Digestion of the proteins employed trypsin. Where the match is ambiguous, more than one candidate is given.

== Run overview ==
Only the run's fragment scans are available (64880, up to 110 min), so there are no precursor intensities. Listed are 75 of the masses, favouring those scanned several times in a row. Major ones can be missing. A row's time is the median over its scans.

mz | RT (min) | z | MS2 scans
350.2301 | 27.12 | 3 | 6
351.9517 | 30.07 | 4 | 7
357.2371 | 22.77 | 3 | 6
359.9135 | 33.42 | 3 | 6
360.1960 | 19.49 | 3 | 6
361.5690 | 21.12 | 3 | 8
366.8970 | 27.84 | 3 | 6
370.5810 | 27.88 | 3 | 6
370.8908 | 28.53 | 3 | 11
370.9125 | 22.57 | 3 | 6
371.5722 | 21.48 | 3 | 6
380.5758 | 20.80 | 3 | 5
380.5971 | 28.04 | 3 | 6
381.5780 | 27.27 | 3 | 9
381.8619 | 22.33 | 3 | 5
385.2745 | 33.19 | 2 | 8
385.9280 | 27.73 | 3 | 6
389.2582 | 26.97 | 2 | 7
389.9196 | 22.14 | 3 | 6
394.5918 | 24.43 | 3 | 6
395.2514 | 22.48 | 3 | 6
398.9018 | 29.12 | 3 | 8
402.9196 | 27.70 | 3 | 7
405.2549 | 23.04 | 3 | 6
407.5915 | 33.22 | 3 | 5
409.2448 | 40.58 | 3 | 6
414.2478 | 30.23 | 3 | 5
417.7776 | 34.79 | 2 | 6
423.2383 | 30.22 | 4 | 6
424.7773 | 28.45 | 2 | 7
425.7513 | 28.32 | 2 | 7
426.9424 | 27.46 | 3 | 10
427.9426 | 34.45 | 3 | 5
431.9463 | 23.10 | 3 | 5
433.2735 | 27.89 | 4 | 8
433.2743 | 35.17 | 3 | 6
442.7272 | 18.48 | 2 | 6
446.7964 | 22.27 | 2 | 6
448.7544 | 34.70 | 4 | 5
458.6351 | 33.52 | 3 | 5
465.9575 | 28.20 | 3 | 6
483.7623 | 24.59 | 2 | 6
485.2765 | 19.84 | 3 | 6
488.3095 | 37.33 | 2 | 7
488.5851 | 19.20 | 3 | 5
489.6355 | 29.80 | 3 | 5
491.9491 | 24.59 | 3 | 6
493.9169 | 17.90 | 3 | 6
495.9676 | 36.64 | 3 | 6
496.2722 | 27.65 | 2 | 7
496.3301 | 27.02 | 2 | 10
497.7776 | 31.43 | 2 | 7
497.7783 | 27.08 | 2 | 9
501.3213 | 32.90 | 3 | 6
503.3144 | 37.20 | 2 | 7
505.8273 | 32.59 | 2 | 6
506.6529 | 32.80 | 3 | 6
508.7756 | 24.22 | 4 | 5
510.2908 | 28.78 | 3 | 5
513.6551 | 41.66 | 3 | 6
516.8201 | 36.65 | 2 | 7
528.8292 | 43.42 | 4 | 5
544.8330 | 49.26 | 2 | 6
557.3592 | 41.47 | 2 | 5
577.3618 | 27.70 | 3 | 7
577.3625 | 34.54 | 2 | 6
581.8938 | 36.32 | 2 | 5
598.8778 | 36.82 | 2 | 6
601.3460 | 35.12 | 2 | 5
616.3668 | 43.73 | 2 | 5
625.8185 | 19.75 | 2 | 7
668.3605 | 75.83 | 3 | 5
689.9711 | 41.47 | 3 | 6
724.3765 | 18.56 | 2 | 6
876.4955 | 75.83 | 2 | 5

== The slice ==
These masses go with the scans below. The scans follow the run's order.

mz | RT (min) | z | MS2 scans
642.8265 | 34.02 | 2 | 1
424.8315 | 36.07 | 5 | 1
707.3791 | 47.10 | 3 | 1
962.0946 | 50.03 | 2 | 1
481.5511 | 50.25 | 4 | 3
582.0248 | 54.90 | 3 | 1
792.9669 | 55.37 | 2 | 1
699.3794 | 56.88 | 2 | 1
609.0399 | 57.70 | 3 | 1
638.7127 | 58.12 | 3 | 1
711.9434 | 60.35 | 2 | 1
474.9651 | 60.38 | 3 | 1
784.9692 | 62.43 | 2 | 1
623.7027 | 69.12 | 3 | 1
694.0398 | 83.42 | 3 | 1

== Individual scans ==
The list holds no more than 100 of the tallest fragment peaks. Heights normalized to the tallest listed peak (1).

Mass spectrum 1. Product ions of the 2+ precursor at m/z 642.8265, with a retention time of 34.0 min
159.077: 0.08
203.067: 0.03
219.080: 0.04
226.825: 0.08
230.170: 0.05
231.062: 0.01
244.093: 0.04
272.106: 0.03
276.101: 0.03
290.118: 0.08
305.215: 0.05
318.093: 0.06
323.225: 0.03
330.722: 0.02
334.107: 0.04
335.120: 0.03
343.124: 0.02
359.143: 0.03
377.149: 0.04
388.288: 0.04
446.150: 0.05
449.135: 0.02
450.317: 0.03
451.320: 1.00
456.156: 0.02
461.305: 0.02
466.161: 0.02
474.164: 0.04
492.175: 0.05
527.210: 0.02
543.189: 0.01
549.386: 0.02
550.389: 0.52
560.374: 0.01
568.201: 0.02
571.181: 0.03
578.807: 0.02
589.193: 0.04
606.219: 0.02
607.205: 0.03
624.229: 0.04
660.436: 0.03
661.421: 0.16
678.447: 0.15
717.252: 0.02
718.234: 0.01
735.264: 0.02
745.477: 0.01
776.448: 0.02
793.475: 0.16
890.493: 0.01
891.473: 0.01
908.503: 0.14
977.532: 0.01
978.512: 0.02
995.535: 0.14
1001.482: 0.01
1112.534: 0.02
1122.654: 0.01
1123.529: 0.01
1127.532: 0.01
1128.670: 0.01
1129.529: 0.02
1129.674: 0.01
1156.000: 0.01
Annotated peaks:
159.077 → b2+
203.067 → internal SD
219.080 → internal MS
231.062 → internal DD
244.093 → internal DQ
272.106 → b3-H2O+
276.101 → internal GMS
290.118 → b3+
305.215 → cleaved tag
318.093 → internal SDD
334.107 → internal MSD
359.143 → b4-H2O+
377.149 → b4+
446.150 → internal SDDQ
449.135 → internal MSDD
451.320 → y1+
474.164 → b5-H2O+
492.175 → b5+
550.389 → y2+
589.193 → b6-H2O+
607.205 → b6+
660.436 → y3-H2O+
661.421 → y3-NH3+
678.447 → y3+
717.252 → b7-H2O+
718.234 → b7-NH3+
735.264 → b7+
776.448 → y4-NH3+
793.475 → y4+
890.493 → y5-H2O+
891.473 → y5-NH3+
908.503 → y5+
977.532 → y6-H2O+
978.512 → y6-NH3+
995.535 → y6+
Hits:
* TGMSDDQVK[+304.2071] (confidence 99%)

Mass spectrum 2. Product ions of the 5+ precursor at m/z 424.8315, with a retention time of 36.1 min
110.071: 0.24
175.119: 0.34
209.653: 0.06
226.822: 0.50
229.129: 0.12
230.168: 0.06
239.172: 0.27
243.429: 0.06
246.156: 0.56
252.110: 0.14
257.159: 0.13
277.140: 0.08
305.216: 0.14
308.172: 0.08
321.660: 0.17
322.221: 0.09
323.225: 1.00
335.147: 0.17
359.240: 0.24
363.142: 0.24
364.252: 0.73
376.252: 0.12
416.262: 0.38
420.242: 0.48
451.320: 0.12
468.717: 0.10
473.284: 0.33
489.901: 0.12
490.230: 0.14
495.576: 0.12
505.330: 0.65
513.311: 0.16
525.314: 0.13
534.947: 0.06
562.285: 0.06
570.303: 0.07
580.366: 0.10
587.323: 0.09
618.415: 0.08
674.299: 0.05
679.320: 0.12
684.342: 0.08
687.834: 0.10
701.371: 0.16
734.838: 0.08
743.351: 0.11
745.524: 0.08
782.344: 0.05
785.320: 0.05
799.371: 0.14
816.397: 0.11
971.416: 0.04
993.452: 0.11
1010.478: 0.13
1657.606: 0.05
Annotated peaks:
110.071 → imm H
175.119 → y1+
229.129 → y2-NH3+
246.156 → y2+
252.110 → internal GGH
305.216 → cleaved tag
308.172 → internal GHL
359.240 → y3+
416.262 → y4+
468.717 → y9-NH3++
473.284 → y5+
505.330 → b2+
562.285 → y11++
570.303 → y6-NH3+
587.323 → y6+
618.415 → b3+
679.320 → y14-NH3++
684.342 → y7-NH3+
687.834 → y14++
701.371 → y7+
743.351 → y15-NH3++
799.371 → y8-NH3+
816.397 → y8+
993.452 → y10-NH3+
1010.478 → y10+
Hits:
* [+304.2071]-LSIQGGHLGHDNNGGIAR (confidence 99%)

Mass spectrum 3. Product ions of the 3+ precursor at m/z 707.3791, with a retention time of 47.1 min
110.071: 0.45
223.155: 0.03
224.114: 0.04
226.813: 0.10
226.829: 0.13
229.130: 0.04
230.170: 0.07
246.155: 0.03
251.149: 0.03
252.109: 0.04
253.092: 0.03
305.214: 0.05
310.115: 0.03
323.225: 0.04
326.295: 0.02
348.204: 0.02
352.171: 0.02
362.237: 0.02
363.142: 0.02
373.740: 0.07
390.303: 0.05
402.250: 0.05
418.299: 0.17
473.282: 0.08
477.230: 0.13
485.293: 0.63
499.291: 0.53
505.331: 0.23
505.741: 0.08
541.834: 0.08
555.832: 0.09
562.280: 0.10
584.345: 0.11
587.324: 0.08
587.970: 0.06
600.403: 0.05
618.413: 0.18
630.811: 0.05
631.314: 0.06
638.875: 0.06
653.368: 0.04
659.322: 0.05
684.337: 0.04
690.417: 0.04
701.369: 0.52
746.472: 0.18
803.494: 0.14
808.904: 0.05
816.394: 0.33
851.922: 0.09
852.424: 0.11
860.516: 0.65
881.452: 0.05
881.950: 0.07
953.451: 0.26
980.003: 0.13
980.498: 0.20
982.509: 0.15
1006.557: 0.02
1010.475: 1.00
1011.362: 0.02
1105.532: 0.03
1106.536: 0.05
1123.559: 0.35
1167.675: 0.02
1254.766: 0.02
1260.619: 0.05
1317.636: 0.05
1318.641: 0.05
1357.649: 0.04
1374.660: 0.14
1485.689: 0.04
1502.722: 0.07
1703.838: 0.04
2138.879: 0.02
The same neutral mass as scan 2, in a different charge state, but 11 min later. Shared peaks include that scan's b3+, y2+, y5+, y6+, y7+, y8+, y10+ and y11++.
Annotated peaks:
110.071 → imm H
223.155 → internal HL-CO
229.130 → y2-NH3+
246.155 → y2+
251.149 → internal HL
252.109 → internal GGH
253.092 → internal HD
305.214 → cleaved tag
310.115 → internal GHD
390.303 → a1+
418.299 → b1+
473.282 → y5+
477.230 → y9++
499.291 → b7++
505.331 → b2+
505.741 → y10++
555.832 → b8++
562.280 → y11++
584.345 → b9++
587.324 → y6+
600.403 → b3-H2O+
618.413 → b3+
630.811 → y12++
631.314 → y12++ M+1
659.322 → y13++
684.337 → y7-NH3+
701.369 → y7+
746.472 → b4+
803.494 → b5+
816.394 → y8+
851.922 → y17++
852.424 → y17++ M+1
860.516 → b6+
881.452 → b15++
881.950 → b15++ M+1
953.451 → y9+
1010.475 → y10+
1106.536 → y11-NH3+
1123.559 → y11+
1167.675 → b9+
1260.619 → y12+
1317.636 → y13+
1318.641 → y13+ M+1
1374.660 → y14+
1485.689 → y15-NH3+
1502.722 → y15+
Hits:
* [+304.2071]-LSIQGGHLGHDNNGGIAR (confidence 99%)

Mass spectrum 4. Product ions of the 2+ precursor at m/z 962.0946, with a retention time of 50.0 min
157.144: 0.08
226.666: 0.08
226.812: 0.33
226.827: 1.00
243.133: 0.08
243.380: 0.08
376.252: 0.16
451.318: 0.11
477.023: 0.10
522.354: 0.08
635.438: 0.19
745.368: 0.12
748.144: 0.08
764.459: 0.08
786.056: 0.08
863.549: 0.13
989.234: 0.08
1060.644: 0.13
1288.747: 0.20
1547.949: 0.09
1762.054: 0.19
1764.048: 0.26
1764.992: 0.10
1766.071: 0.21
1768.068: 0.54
Annotated peaks:
376.252 → b1+
451.318 → y1+
522.354 → y2+
635.438 → y3+
863.549 → y5+
1060.644 → b4+
1288.747 → b6+
1547.949 → y8+
Hits:
* [+304.2071]-AHK[+304.2071]DLDLAK[+304.2071] (confidence 99%)

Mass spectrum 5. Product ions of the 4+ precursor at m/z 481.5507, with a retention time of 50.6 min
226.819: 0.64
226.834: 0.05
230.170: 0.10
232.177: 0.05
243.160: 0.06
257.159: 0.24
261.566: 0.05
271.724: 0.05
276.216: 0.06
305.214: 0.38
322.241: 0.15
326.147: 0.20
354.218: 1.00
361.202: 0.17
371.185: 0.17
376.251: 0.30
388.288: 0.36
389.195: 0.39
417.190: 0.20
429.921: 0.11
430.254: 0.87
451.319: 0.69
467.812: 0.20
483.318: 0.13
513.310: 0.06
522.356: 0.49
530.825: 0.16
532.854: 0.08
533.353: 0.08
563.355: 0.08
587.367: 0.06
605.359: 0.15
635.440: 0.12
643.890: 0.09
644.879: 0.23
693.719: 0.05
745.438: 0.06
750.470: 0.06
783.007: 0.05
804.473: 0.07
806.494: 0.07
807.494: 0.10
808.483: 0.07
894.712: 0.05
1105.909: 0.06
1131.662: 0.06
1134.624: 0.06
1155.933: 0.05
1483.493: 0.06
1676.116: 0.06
Same neutral mass as scan 4, in a different charge state. Shared peaks include scan 4's b1+, y1+, y2+ and y3+.
Annotated peaks:
257.159 → b2++
305.214 → cleaved tag
354.218 → b4+++
376.251 → b1+
430.254 → b6+++
451.319 → y1+
513.310 → b2+
522.356 → y2+
530.825 → b4++
587.367 → b5++
635.440 → y3+
644.879 → b6++
750.470 → y4+
Hits:
* [+304.2071]-AHK[+304.2071]DLDLAK[+304.2071] (confidence 99%)

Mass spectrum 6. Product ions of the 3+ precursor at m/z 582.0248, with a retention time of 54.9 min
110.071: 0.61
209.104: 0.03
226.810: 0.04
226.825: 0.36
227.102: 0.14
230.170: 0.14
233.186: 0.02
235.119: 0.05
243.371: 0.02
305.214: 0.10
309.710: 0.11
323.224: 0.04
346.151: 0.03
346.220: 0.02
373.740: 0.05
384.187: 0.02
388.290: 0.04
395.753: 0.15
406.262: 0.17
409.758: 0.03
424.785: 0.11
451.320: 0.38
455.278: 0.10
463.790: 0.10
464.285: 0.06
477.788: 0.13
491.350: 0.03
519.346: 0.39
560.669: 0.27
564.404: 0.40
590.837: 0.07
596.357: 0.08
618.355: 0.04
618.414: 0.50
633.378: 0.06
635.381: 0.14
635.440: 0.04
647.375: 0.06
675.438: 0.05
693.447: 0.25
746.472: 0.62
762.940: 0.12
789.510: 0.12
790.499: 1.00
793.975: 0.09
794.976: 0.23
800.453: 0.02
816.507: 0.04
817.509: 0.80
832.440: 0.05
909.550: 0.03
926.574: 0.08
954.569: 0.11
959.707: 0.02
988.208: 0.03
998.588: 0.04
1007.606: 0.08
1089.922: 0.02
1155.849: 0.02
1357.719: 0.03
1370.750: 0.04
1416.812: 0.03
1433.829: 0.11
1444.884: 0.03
Annotated peaks:
110.071 → imm H
209.104 → internal AH
227.102 → internal PE
235.119 → internal HP
305.214 → cleaved tag
395.753 → y4++
406.262 → b1+
451.320 → y1+
455.278 → y5-H2O++
464.285 → y5++
477.788 → b6++
491.350 → a2+
519.346 → b2+
564.404 → y2+
590.837 → b8++
618.414 → b3+
647.375 → b9++
675.438 → y3-H2O+
693.447 → y3+
746.472 → b4+
789.510 → a5+
790.499 → y4+
817.509 → b5+
909.550 → y5-H2O+
926.574 → a6+
954.569 → b6+
998.588 → y6+
Hits:
* [+304.2071]-TLVQAHPELK[+304.2071] (confidence 99%)

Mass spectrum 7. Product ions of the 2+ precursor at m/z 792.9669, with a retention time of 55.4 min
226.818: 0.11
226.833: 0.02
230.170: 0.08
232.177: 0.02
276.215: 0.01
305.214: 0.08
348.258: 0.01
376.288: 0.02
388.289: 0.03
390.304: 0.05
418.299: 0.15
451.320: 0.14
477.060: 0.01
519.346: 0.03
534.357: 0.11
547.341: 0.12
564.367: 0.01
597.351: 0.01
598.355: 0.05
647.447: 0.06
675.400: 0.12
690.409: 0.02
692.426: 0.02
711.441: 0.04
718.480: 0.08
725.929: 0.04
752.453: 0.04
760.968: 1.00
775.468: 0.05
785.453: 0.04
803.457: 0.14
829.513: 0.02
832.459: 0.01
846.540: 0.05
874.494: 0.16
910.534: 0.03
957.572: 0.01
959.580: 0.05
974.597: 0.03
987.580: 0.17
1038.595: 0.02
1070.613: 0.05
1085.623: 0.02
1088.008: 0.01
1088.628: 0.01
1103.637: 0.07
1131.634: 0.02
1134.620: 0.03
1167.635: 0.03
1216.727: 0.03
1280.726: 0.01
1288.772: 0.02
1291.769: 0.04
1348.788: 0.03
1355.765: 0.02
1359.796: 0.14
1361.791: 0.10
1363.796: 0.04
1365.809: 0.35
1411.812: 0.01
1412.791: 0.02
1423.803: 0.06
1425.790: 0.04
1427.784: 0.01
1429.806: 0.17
Annotated peaks:
305.214 → cleaved tag
390.304 → a1+
418.299 → b1+
451.320 → y1+
519.346 → a2+
534.357 → y2-CH4SO+
547.341 → b2+
598.355 → y2+
675.400 → b3+
711.441 → y3+
718.480 → y4-CH4SO+
760.968 → parent-CH4SO++
775.468 → a4+
785.453 → b4-H2O+
803.457 → b4+
846.540 → y5-CH4SO+
874.494 → b5+
910.534 → y5+
959.580 → a6+
974.597 → y6-CH4SO+
987.580 → b6+
1038.595 → y6+
1070.613 → b7-CH4SO+
1103.637 → y7-CH4SO+
1134.620 → b7+
1167.635 → y7+
Hits:
* [+304.2071]-LEQQALM[+15.9949]K[+304.2071] (confidence 99%)

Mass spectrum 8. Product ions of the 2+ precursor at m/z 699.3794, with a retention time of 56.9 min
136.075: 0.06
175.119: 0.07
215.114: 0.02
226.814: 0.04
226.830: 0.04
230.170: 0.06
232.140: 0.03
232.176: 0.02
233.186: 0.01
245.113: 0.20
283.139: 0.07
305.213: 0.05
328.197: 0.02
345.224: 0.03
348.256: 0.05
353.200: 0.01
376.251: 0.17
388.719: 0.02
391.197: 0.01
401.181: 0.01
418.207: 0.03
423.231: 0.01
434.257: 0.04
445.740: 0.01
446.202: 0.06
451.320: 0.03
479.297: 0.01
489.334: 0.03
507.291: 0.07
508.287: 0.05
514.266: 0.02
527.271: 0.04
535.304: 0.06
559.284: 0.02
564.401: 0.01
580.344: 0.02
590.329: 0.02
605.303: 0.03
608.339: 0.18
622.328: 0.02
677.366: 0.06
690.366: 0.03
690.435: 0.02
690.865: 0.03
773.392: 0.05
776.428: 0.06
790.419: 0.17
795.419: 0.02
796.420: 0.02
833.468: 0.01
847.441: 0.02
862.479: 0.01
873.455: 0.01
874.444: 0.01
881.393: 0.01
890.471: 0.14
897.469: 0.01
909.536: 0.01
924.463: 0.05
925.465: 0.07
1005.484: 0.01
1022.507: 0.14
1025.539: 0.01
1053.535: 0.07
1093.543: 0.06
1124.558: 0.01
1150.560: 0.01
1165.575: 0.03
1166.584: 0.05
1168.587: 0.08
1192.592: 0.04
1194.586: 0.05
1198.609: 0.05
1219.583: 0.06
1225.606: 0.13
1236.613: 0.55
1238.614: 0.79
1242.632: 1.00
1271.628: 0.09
Annotated peaks:
136.075 → imm Y
175.119 → y1+
215.114 → y2-NH3+
232.140 → y2+
283.139 → internal PAN
305.213 → cleaved tag
328.197 → y3-NH3+
345.224 → y3+
348.256 → a1+
376.251 → b1+
391.197 → internal NYI
446.202 → internal PANY
479.297 → a2+
507.291 → b2+
508.287 → y4+
559.284 → internal PANYI
580.344 → a3+
590.329 → b3-H2O+
605.303 → y5-NH3+
608.339 → b3+
622.328 → y5+
690.865 → parent-NH3++
773.392 → y7-NH3+
776.428 → b5+
790.419 → y7+
862.479 → a6+
874.444 → y8-NH3+
890.471 → b6+
1005.484 → y9-NH3+
1022.507 → y9+
1025.539 → a7+
1053.535 → b7+
Hits:
* [+304.2071]-AMTPANYIGR (confidence 99%)

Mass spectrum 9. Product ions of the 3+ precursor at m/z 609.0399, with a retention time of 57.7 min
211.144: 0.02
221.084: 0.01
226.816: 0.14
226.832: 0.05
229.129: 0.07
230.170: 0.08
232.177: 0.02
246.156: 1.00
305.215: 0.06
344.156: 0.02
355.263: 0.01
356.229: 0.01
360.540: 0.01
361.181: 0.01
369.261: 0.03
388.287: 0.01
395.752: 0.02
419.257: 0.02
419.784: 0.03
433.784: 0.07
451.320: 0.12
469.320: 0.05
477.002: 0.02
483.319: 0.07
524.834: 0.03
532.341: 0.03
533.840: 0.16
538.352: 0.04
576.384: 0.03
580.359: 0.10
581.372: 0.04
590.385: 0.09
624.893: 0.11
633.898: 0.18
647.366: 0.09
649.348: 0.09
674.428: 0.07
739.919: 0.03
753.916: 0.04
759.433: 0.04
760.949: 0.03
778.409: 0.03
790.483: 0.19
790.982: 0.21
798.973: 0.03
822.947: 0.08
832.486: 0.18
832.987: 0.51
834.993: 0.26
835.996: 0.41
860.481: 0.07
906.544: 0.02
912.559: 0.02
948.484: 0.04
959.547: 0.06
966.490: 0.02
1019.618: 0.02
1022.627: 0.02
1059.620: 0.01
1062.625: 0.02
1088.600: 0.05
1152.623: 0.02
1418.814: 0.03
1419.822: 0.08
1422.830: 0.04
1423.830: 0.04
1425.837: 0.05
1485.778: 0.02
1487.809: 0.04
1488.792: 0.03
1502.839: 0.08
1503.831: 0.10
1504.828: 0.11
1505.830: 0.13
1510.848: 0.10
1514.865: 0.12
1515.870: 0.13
Annotated peaks:
229.129 → y2-NH3+
246.156 → y2+
305.215 → cleaved tag
344.156 → y3-NH3+
361.181 → y3+
369.261 → b1++
433.784 → b2++
483.319 → b3++
524.834 → b4-H2O++
533.840 → b4++
581.372 → b5-H2O++
590.385 → b5++
624.893 → b6-H2O++
633.898 → b6++
674.428 → b7-H2O++
759.433 → y7+
790.483 → b9++
790.982 → b9++ M+1
860.481 → y8+
959.547 → y9+
1088.600 → y10+
Hits:
* [+304.2071]-K[+304.2071]EVTISVVDAR (confidence 99%)

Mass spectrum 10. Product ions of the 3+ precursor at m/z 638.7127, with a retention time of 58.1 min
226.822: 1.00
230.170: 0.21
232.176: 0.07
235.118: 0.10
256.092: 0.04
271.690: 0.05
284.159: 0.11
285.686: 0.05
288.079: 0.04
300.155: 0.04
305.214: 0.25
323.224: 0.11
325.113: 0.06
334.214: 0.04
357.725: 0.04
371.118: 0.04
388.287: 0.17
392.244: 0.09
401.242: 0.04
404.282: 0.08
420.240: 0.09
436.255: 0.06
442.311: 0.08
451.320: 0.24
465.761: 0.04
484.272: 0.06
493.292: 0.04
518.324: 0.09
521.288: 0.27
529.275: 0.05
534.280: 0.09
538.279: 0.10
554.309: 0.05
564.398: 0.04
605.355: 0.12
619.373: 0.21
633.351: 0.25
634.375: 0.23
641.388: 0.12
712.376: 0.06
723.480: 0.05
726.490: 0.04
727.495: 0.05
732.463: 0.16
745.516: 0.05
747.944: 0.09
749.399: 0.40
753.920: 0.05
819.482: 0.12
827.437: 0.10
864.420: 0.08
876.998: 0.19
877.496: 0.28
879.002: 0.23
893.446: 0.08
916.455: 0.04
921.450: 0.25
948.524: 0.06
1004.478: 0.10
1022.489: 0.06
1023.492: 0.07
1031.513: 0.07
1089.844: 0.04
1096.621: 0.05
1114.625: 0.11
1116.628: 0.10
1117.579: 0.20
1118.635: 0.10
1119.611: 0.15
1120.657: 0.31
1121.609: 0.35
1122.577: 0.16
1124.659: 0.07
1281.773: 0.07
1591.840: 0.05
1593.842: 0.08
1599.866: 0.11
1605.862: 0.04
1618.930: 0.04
Annotated peaks:
305.214 → cleaved tag
392.244 → a1+
420.240 → b1+
442.311 → y2++
451.320 → y1+
534.280 → b3+
605.355 → a4+
633.351 → b4+
641.388 → y5++
747.944 → y8++
1031.513 → b7+
1281.773 → y5+
Hits:
* [+304.2071]-DGGVPWDK[+304.2071]K[+304.2071] (confidence 90%)

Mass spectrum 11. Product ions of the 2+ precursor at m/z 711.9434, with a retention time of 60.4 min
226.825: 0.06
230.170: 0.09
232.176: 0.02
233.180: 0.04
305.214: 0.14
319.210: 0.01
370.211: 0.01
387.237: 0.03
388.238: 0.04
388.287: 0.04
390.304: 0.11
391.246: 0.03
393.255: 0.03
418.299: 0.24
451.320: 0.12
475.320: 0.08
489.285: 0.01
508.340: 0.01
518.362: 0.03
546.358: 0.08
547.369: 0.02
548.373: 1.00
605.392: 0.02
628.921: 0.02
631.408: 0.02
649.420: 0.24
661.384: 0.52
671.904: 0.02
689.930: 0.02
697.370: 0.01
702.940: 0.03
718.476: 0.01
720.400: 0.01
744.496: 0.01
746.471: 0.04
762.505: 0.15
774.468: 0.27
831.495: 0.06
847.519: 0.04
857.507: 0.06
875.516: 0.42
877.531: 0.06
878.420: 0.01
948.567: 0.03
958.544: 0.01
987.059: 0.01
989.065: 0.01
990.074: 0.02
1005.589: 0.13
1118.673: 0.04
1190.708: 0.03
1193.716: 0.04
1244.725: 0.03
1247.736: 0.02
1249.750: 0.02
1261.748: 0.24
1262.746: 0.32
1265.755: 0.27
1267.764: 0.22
Annotated peaks:
305.214 → cleaved tag
390.304 → a1+
418.299 → b1+
451.320 → y1+
475.320 → b2+
518.362 → a3+
546.358 → b3+
548.373 → y2+
631.408 → y3-H2O+
649.420 → y3+
661.384 → b4+
702.940 → parent-H2O++
744.496 → y4-H2O+
746.471 → a5+
762.505 → y4+
774.468 → b5+
847.519 → a6+
857.507 → b6-H2O+
875.516 → b6+
877.531 → y5+
948.567 → y6+
1005.589 → y7+
Hits:
* [+304.2071]-LGADITPK[+304.2071] (confidence 99%)

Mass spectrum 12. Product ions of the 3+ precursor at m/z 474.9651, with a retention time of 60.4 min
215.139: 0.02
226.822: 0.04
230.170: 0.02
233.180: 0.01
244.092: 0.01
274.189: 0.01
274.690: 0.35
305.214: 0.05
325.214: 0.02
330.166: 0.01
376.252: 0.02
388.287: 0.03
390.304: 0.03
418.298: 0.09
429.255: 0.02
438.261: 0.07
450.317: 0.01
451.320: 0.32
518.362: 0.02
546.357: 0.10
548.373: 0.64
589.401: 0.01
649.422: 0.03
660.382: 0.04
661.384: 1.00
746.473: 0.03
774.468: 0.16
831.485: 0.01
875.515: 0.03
The same neutral mass as scan 11, at another charge and at about the same time. The peaks in common include scan 11's b1+, b3+, b4+, b5+, b6+, y1+, y2+ and y3+.
Annotated peaks:
215.139 → internal IT
244.092 → internal GAD
274.690 → y2++
305.214 → cleaved tag
325.214 → y3++
330.166 → internal DIT
390.304 → a1+
418.298 → b1+
451.320 → y1+
518.362 → a3+
546.357 → b3+
548.373 → y2+
649.422 → y3+
661.384 → b4+
746.473 → a5+
774.468 → b5+
875.515 → b6+
Hits:
* [+304.2071]-LGADITPK[+304.2071] (confidence 99%)

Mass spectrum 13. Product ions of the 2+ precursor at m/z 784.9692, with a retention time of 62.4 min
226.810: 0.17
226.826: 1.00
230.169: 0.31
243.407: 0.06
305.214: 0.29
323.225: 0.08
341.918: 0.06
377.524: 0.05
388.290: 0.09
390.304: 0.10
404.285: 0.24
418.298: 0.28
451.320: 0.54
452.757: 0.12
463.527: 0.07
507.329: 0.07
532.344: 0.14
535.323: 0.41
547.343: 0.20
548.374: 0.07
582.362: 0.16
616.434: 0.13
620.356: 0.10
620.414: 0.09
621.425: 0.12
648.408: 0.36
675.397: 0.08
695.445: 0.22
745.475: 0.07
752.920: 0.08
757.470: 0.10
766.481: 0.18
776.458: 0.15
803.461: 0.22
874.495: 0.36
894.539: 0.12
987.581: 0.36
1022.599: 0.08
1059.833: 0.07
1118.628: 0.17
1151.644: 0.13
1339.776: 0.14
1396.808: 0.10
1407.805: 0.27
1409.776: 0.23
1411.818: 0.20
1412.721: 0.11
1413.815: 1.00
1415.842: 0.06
Compared with scan 7, the neutral mass is about 16.00 Da lighter. The peaks in common include that scan's b1+, b2+, b3+, b4+, b5+, b6+ and y1+. Moved by the same mass: scan 7's b7+ to 1118.628, y2+ to 582.362, y3+ to 695.445, y5+ to 894.539, y6+ to 1022.599.
Annotated peaks:
305.214 → cleaved tag
390.304 → a1+
418.298 → b1+
451.320 → y1+
547.343 → b2+
582.362 → y2+
675.397 → b3+
695.445 → y3+
766.481 → y4+
776.458 → parent-NH3++
803.461 → b4+
874.495 → b5+
894.539 → y5+
987.581 → b6+
1022.599 → y6+
1118.628 → b7+
1151.644 → y7+
Hits:
* [+304.2071]-LEQQALMK[+304.2071] (confidence 99%)

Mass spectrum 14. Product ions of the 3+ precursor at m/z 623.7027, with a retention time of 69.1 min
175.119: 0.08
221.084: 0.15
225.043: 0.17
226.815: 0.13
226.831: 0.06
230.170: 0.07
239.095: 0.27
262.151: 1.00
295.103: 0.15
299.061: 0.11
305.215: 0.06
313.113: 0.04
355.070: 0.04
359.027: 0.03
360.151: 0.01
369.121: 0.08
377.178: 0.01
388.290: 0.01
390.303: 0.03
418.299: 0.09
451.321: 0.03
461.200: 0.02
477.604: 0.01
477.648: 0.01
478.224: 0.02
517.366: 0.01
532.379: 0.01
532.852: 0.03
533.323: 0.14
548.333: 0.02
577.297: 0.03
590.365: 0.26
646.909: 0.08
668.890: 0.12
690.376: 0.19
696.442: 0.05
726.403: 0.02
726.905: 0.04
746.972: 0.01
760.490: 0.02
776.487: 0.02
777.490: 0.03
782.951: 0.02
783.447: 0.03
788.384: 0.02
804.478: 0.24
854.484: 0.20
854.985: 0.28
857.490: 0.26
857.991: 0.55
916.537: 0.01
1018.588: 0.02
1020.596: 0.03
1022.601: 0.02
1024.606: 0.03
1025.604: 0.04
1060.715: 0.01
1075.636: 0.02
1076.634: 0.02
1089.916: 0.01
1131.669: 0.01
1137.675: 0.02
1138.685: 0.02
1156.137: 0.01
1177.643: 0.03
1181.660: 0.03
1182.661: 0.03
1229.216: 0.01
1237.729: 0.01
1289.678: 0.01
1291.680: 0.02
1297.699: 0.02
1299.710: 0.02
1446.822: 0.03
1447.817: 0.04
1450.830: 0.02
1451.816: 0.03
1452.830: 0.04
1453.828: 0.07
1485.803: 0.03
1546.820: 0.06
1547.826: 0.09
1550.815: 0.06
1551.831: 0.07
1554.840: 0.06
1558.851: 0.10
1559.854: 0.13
Annotated peaks:
175.119 → y1+
262.151 → y2+
305.215 → cleaved tag
360.151 → y3-NH3+
377.178 → y3+
390.303 → a1+
418.299 → b1+
461.200 → y4-NH3+
478.224 → y4+
532.852 → b4++
533.323 → b2+
577.297 → y5+
590.365 → b5++
646.909 → b6++
668.890 → y9++
690.376 → y6+
696.442 → b7++
726.403 → y10++
746.972 → b8++
760.490 → internal VK[+304.2071]DI
788.384 → y7-NH3+
804.478 → b9++
1451.816 → y10+
1452.830 → y10+ M+1
Hits:
* [+304.2071]-LDVK[+304.2071]DIVTDSR (confidence 99%)

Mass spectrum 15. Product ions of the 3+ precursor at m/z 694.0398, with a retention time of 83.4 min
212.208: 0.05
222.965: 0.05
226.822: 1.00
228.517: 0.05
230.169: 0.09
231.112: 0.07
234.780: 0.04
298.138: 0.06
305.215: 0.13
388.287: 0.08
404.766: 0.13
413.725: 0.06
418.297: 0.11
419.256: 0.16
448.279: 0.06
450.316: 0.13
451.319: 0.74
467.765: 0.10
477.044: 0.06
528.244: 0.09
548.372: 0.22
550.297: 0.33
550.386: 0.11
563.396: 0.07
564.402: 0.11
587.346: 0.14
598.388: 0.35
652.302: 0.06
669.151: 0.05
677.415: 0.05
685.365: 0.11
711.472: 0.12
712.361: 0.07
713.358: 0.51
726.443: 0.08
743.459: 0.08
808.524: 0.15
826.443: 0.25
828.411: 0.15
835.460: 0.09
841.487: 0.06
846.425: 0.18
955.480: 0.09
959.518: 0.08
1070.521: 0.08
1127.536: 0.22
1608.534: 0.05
Annotated peaks:
305.215 → cleaved tag
451.319 → y1+
550.297 → b2+
598.388 → y2+
685.365 → a3+
713.358 → b3+
726.443 → y3+
826.443 → b4+
955.480 → b5+
1070.521 → b6+
1127.536 → b7+
Hits:
* [+304.2071]-MNYLEDGLNQFK[+304.2071] (confidence 98%)

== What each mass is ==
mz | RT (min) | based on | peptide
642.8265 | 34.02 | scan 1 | TGMSDDQVK[+304.2071]
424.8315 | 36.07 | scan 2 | [+304.2071]-LSIQGGHLGHDNNGGIAR
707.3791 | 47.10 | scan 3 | [+304.2071]-LSIQGGHLGHDNNGGIAR
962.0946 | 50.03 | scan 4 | [+304.2071]-AHK[+304.2071]DLDLAK[+304.2071]
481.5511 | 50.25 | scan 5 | [+304.2071]-AHK[+304.2071]DLDLAK[+304.2071]
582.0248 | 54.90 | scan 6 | [+304.2071]-TLVQAHPELK[+304.2071]
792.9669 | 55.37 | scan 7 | [+304.2071]-LEQQALM[+15.9949]K[+304.2071]
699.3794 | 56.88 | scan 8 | [+304.2071]-AMTPANYIGR
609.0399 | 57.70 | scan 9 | [+304.2071]-K[+304.2071]EVTISVVDAR
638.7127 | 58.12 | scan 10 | [+304.2071]-DGGVPWDK[+304.2071]K[+304.2071]
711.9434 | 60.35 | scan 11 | [+304.2071]-LGADITPK[+304.2071]
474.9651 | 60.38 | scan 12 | [+304.2071]-LGADITPK[+304.2071]
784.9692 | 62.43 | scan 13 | [+304.2071]-LEQQALMK[+304.2071]
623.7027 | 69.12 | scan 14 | [+304.2071]-LDVK[+304.2071]DIVTDSR
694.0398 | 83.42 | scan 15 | [+304.2071]-MNYLEDGLNQFK[+304.2071]